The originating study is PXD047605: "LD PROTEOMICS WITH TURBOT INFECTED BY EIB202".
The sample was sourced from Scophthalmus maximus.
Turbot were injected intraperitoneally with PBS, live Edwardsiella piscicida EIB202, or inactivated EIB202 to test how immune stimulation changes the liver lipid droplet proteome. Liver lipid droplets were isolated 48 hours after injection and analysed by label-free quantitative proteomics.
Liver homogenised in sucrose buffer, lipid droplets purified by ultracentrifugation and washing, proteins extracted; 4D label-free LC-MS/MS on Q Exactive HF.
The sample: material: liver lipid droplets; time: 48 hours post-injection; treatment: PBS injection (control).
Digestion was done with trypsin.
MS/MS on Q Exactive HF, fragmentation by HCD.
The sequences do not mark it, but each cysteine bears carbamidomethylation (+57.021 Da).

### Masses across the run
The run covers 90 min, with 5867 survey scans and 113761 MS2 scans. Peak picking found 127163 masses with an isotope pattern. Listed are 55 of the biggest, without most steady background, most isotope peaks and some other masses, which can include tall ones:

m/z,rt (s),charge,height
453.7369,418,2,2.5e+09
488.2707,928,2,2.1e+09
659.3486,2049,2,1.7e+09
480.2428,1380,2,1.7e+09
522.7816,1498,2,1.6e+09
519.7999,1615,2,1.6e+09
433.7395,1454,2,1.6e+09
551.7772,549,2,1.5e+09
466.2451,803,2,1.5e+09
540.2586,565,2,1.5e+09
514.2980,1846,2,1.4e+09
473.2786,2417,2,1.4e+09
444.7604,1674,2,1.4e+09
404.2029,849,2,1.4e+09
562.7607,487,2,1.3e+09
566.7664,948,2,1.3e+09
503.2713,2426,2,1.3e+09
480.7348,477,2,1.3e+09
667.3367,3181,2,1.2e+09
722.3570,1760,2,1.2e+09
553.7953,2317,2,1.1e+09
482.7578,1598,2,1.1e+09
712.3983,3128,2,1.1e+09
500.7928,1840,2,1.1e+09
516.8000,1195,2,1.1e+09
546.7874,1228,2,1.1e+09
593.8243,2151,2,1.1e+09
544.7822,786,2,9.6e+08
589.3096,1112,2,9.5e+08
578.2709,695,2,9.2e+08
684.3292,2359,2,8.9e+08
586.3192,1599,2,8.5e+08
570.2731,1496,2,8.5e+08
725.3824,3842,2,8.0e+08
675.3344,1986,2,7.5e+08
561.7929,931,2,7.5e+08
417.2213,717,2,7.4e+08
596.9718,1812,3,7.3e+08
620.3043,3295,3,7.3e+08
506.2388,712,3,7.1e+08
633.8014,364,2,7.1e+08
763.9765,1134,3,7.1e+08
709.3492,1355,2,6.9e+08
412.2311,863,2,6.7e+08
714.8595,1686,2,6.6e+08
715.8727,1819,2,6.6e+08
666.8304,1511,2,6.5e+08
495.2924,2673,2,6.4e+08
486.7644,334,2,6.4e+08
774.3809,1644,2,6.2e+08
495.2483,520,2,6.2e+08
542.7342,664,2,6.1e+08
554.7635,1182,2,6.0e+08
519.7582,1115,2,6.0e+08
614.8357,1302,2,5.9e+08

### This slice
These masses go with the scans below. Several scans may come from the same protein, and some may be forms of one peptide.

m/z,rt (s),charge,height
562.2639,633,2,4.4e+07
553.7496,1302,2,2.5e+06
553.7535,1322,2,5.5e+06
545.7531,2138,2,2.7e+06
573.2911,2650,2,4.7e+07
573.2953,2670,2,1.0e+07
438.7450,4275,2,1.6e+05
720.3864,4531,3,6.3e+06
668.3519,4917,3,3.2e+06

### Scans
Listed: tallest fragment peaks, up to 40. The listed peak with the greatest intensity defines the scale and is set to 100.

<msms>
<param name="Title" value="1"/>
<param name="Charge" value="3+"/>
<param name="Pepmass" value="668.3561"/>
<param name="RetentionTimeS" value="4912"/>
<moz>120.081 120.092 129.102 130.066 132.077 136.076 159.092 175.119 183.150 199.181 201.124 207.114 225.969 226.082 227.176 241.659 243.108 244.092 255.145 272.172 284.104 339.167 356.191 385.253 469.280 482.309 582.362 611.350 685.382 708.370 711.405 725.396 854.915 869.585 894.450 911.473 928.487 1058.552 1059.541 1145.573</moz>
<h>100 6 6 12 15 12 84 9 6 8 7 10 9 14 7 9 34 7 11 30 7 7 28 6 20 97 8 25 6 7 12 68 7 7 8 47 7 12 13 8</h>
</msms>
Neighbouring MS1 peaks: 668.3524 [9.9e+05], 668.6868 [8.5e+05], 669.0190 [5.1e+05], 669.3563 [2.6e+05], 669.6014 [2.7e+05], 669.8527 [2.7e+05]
Peak assignments: y1 +R (175.119); y2 +P (272.172); y3 +L (385.253); y4 +P (482.309); y4^2+ (241.659); y5 +E (611.350); y6 +N (725.396); y7 +W (911.473); y8 +F (1058.552); y9 +S (1145.573); b2 +NQ (243.108); b3 +L (356.191); b4 +L (469.280); b5 +L (582.362); b6 +E (711.405); y2-NH3 (255.145); y6-NH3 (708.370); y7-NH3 (894.450); b2-NH3 (226.082); b3-NH3 (339.167); b8-NH3 (928.487); LL-CO internal (199.181); LL internal (227.176); NE internal (244.092); imm(F) (120.081); imm(W) (159.092)
Ranking:
1) NQLLLEFSFWNEPLPR	90%
From: NipSnap-like 1 isoform 3 (SMAX5B_010463, A0A2U9BUI9)

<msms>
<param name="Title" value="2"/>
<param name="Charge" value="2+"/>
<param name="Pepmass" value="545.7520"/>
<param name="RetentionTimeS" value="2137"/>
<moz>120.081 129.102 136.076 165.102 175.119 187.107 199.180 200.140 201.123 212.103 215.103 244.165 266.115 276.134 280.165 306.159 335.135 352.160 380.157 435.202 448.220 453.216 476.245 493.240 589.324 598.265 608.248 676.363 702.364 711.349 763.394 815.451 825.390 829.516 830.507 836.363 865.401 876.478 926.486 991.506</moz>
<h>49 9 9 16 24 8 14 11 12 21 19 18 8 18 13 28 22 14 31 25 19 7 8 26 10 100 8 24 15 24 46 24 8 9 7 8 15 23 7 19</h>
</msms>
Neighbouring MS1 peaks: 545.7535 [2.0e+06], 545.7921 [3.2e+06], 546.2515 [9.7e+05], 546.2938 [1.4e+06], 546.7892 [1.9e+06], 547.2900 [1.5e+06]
Peak assignments: y1 +R (175.119); y2 +M (306.159); y3 +E (435.202); y4 +Y (598.265); y5 +I (711.349); y6 +N (825.390); b3 +(pyro)-QGP (266.115); b4 +N (380.157); b5 +I (493.240); y7-NH3^2+ (453.216); a4 (352.160); imm(Y) (136.076)
Ranking:
1) (pyro)-QGPNIYEMR	99%
From: NipSnap-like 1 isoform 3 (SMAX5B_010463, A0A2U9BUI9)

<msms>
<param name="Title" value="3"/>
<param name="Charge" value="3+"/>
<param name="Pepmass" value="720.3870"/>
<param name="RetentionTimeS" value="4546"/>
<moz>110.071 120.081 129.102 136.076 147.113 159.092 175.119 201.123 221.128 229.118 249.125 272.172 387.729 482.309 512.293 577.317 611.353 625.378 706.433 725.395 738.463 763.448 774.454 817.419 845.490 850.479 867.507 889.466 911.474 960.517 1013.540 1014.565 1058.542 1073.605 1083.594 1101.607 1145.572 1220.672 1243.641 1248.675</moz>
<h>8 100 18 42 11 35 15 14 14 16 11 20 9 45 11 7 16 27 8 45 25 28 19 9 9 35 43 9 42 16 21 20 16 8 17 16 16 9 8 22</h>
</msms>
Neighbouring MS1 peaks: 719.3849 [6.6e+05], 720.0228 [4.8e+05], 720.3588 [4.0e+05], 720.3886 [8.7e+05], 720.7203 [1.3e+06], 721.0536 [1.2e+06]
Compared with scan 1, the neutral mass is about 156.09 Da heavier. Recurring here: scan 1's y1, y2, y4, y5, y6, y7, y8 and y9. Moved by the same mass: that scan's b3 to 512.293 (b4 here), b4 to 625.378 (b5 here), b5 to 738.463 (b6 here), b6 to 867.507 (b7 here).
Peak assignments: y1 +R (175.119); y2 +P (272.172); y4 +PL (482.309); y5 +E (611.353); y6 +N (725.395); y7 +W (911.474); y8 +F (1058.542); y9 +S (1145.572); b4 (512.293); b5 +L (625.378); b6 +L (738.463); b7 +E (867.507); b8 +F (1014.565); b9 +S (1101.607); b10 +F (1248.675); b7-NH3 (850.479); b9-H2O (1083.594); a9 (1073.605); a10 (1220.672); imm(F) (120.081); imm(W) (159.092)
Ranking:
1) RNQLLLEFSFWNEPLPR	99%
From: NipSnap-like 1 isoform 3 (SMAX5B_010463, A0A2U9BUI9)

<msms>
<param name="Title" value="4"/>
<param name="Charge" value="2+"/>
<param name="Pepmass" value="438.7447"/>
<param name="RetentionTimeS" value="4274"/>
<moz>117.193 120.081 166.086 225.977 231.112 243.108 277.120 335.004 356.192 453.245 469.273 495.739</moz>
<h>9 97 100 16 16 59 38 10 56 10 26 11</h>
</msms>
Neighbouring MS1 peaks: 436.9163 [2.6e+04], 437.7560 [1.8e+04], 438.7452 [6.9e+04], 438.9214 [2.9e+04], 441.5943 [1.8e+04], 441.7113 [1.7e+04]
Compared with scan 1, the neutral mass is about 1126.57 Da lighter. Shared peaks include that scan's b2, b3 and b4.
Peak assignments: y1 +F (166.086); b2 +NQ (243.108); b3 +L (356.192); b4 +L (469.273); y2-H2O (277.120); imm(F) (120.081)
Ranking:
1) NQLLLEF	95%
From: NipSnap-like 1 isoform 3 (SMAX5B_010463, A0A2U9BUI9)

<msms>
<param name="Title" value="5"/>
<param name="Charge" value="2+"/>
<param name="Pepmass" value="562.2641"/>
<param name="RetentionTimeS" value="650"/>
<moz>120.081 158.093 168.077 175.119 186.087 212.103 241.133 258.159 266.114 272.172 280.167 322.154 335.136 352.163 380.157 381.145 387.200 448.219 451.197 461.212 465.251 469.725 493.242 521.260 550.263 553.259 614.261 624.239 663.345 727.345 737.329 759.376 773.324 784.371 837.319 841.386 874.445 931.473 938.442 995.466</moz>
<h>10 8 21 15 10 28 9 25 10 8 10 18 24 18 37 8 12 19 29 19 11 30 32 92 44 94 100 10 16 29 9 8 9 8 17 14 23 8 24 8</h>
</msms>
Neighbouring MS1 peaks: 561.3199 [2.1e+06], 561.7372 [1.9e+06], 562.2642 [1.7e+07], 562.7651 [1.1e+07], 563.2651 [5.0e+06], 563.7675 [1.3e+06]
Peak assignments: y1 +R (175.119); y2 +M(ox) (322.154); y3 +E (451.197); y4 +Y (614.261); y5 +I (727.345); y6 +N (841.386); y7 +P (938.442); y7^2+ (469.725); y8 +G (995.466); b2 +QG (186.087); y2-CH4SO (258.159); y3-CH4SO (387.200); y4-CH4SO (550.263); y5-CH4SO (663.345); y7-CH4SO (874.445); y7-NH3^2+ (461.212); b2-H2O (168.077); b3-NH3 (266.114); b4-NH3 (380.157); b5-NH3 (493.242); b7-H2O (784.371); a2 (158.093); p-H2O^2+ (553.259); PN internal (212.103)
Ranking:
1) QGPNIYEM(ox)R	99%
From: NipSnap-like 1 isoform 3 (SMAX5B_010463, A0A2U9BUI9)

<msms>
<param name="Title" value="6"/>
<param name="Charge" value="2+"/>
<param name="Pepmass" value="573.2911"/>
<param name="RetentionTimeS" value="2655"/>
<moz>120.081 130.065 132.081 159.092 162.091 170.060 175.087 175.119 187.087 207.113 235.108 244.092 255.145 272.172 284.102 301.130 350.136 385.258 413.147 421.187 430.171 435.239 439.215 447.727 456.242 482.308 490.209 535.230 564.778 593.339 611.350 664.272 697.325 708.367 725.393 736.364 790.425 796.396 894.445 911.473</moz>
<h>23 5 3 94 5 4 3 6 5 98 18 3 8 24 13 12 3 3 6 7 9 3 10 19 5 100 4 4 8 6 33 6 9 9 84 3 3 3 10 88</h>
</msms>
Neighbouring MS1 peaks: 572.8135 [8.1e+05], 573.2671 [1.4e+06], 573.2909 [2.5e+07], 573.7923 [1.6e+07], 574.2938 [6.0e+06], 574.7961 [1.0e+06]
Against scan 1, the neutral mass is about 857.48 Da lighter. Shared peaks include that scan's y1, y2, y3, y4, y5, y6 and y7.
Peak assignments: y1 +R (175.119); y2 +P (272.172); y3 +L (385.258); y4 +P (482.308); y5 +E (611.350); y6 +N (725.393); y7 +W (911.473); y7^2+ (456.242); b2 +SF (235.108); b3 +W (421.187); b4 +N (535.230); b5 +E (664.272); y2-NH3 (255.145); y5-H2O (593.339); y6-NH3 (708.367); y7-NH3 (894.445); y7-NH3^2+ (447.727); a2 (207.113); p-NH3^2+ (564.778); NE internal (244.092); WN internal (301.130); WNE internal (430.171); imm(F) (120.081); imm(W) (159.092)
Ranking:
1) SFWNEPLPR	99%
From: NipSnap-like 1 isoform 3 (SMAX5B_010463, A0A2U9BUI9)

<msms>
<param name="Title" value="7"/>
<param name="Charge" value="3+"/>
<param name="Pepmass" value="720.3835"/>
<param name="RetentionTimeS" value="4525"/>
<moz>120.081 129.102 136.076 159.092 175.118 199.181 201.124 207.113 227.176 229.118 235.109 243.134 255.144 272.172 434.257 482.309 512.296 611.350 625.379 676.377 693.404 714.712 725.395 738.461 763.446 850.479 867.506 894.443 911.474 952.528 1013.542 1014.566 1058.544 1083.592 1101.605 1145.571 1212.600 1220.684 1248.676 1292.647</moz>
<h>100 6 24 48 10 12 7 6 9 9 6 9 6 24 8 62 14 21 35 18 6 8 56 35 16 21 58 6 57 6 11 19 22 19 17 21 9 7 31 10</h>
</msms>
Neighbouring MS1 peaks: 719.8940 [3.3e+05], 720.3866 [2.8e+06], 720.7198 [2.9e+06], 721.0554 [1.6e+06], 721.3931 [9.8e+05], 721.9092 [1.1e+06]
Same precursor as scan 3 and at about the same time. The peaks in common include that scan's y1, y2, y4, y5, y6, y7, y8 and y9.
Peak assignments: y1 +R (175.118); y2 +P (272.172); y4 +PL (482.309); y5 +E (611.350); y6 +N (725.395); y7 +W (911.474); y8 +F (1058.544); y9 +S (1145.571); y10 +F (1292.647); b4 (512.296); b5 +L (625.379); b6 +L (738.461); b7 +E (867.506); b7^2+ (434.257); b8 +F (1014.566); b9 +S (1101.605); b10 +F (1248.676); y2-NH3 (255.144); y7-NH3 (894.443); b7-NH3 (850.479); b9-H2O (1083.592); a10 (1220.684); p-NH3^3+ (714.712); LL-CO internal (199.181); FS-CO internal (207.113); LL internal (227.176); FS internal (235.109); LE internal (243.134); imm(F) (120.081); imm(W) (159.092)
Ranking:
1) RNQLLLEFSFWNEPLPR	99%
From: NipSnap-like 1 isoform 3 (SMAX5B_010463, A0A2U9BUI9)

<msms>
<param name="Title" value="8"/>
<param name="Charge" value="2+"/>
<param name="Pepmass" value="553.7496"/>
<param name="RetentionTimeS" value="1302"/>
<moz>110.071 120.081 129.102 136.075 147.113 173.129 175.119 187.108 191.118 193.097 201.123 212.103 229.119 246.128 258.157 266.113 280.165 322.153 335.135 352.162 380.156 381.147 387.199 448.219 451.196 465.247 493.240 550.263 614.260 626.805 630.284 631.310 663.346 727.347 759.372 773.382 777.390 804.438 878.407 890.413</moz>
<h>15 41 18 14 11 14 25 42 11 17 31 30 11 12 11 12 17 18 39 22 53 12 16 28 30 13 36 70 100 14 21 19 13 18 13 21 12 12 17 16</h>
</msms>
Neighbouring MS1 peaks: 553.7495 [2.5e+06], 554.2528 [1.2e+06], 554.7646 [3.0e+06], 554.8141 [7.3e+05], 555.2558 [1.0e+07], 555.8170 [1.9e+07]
Relative to scan 2, the neutral mass is about 16.00 Da heavier. The peaks in common include that scan's b3, b4, b5 and y1. Shifted by that mass: scan 2's y2 to 322.153, y3 to 451.196, y4 to 614.260, y5 to 727.347.
Peak assignments: y1 +R (175.119); y2 +M(ox) (322.153); y3 +E (451.196); y4 +Y (614.260); y5 +I (727.347); b3 +(pyro)-QGP (266.113); b4 +N (380.156); b5 +I (493.240); y2-CH4SO (258.157); y3-CH4SO (387.199); y4-CH4SO (550.263); y5-CH4SO (663.346); y6-CH4SO (777.390); a4 (352.162); a5 (465.247); imm(Y) (136.075)
Ranking:
1) (pyro)-QGPNIYEM(ox)R	99%
From: NipSnap-like 1 isoform 3 (SMAX5B_010463, A0A2U9BUI9)

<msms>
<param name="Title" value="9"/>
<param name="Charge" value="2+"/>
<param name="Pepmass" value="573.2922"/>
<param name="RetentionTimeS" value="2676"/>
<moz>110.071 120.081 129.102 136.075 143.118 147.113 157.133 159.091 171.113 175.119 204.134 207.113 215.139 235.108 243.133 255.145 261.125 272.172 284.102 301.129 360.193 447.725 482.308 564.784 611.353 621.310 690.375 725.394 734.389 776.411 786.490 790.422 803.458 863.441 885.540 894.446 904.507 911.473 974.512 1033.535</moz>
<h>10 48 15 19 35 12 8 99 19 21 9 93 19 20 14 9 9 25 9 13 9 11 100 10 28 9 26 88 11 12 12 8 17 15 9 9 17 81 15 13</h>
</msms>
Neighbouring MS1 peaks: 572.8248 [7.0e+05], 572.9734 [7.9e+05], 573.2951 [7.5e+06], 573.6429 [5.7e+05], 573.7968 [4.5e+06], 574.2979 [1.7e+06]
Same precursor as scan 6 and at about the same time. Recurring here: scan 6's b2, y1, y2, y4, y5, y6 and y7.
Peak assignments: y1 +R (175.119); y2 +P (272.172); y4 +PL (482.308); y5 +E (611.353); y6 +N (725.394); y7 +W (911.473); b2 +SF (235.108); y2-NH3 (255.145); y7-NH3 (894.446); y7-NH3^2+ (447.725); a2 (207.113); WN internal (301.129); imm(F) (120.081); imm(W) (159.091)
Ranking:
1) SFWNEPLPR	99%
From: NipSnap-like 1 isoform 3 (SMAX5B_010463, A0A2U9BUI9)

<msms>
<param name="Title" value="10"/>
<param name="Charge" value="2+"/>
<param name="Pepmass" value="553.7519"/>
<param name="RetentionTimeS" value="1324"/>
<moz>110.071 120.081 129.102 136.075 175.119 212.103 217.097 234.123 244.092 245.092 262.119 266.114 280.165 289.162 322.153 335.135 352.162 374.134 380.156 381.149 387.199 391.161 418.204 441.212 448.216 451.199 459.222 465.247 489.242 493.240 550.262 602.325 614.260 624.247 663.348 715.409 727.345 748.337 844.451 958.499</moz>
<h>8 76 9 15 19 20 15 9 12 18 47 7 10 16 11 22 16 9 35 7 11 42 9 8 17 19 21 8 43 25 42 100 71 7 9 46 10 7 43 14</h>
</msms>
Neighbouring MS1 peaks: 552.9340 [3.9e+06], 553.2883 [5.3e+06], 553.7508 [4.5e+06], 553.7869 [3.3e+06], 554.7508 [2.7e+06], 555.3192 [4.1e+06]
Same precursor as scan 8 and at about the same time. Shared peaks include scan 8's b3, b4, b5, y1, y2, y3, y4 and y5.
Peak assignments: y1 +R (175.119); y2 +M(ox) (322.153); y3 +E (451.199); y4 +Y (614.260); y5 +I (727.345); b3 +(pyro)-QGP (266.114); b4 +N (380.156); b5 +I (493.240); y3-CH4SO (387.199); y4-CH4SO (550.262); y5-CH4SO (663.348); a4 (352.162); a5 (465.247); imm(Y) (136.075)
Ranking:
1) (pyro)-QGPNIYEM(ox)R	99%
From: NipSnap-like 1 isoform 3 (SMAX5B_010463, A0A2U9BUI9)
Probable second peptide in the scan: FNEILAENR, charge 2, m/z 553.29; its peaks: b2 (262.119); y2 (289.162); b3 (391.161); y3 (418.204); y4 (489.242); y5 (602.325); y6 (715.409); y7 (844.451); y8 (958.499)

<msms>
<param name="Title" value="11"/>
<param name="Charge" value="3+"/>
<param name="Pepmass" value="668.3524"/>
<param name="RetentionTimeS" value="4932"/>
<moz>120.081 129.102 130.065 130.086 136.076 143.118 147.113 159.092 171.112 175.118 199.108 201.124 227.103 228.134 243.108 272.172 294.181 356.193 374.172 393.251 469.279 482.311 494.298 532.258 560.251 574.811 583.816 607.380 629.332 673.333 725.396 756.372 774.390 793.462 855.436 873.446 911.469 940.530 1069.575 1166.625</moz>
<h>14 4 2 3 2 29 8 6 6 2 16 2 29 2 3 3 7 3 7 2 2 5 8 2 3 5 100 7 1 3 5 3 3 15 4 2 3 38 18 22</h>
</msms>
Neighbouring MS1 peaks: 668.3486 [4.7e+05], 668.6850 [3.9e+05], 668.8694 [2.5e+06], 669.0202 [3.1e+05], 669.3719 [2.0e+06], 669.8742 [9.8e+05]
Same precursor as scan 1 and at about the same time. Recurring here: that scan's b2, b3, b4, y1, y2, y4, y6 and y7.
Peak assignments: y1 +R (175.118); y2 +P (272.172); y4 +PL (482.311); y6 +NE (725.396); y7 +W (911.469); b2 +NQ (243.108); b3 +L (356.193); b4 +L (469.279); imm(F) (120.081); imm(W) (159.092)
Ranking:
1) NQLLLEFSFWNEPLPR	90%
From: NipSnap-like 1 isoform 3 (SMAX5B_010463, A0A2U9BUI9)
Probable second peptide in the scan: GIPEFWLTVFK, charge 2, m/z 668.87; its peaks: y1 (147.113); b2 (171.112); y2 (294.181); y3 (393.251); y4 (494.298); y5 (607.380); y6 (793.462); y7 (940.530); y8 (1069.575); y9 (1166.625)

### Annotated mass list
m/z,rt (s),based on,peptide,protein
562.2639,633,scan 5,QGPNIYEM(ox)R,NipSnap-like 1 isoform 3 (A0A2U9BUI9)
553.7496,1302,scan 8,(pyro)-QGPNIYEM(ox)R,NipSnap-like 1 isoform 3 (A0A2U9BUI9)
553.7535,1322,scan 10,(pyro)-QGPNIYEM(ox)R,NipSnap-like 1 isoform 3 (A0A2U9BUI9)
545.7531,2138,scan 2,(pyro)-QGPNIYEMR,NipSnap-like 1 isoform 3 (A0A2U9BUI9)
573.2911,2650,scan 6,SFWNEPLPR,NipSnap-like 1 isoform 3 (A0A2U9BUI9)
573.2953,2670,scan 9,SFWNEPLPR,NipSnap-like 1 isoform 3 (A0A2U9BUI9)
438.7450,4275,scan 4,NQLLLEF,NipSnap-like 1 isoform 3 (A0A2U9BUI9)
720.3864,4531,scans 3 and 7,RNQLLLEFSFWNEPLPR,NipSnap-like 1 isoform 3 (A0A2U9BUI9)
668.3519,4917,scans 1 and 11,NQLLLEFSFWNEPLPR,NipSnap-like 1 isoform 3 (A0A2U9BUI9)

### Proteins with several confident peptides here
- Scans 1, 2, 3, 4, 5, 6, 7, 8, 9, 10 and 11: 5 peptides of NipSnap-like 1 isoform 3 (SMAX5B_010463, A0A2U9BUI9). These scans cover residues 156-181 of its 277 residues.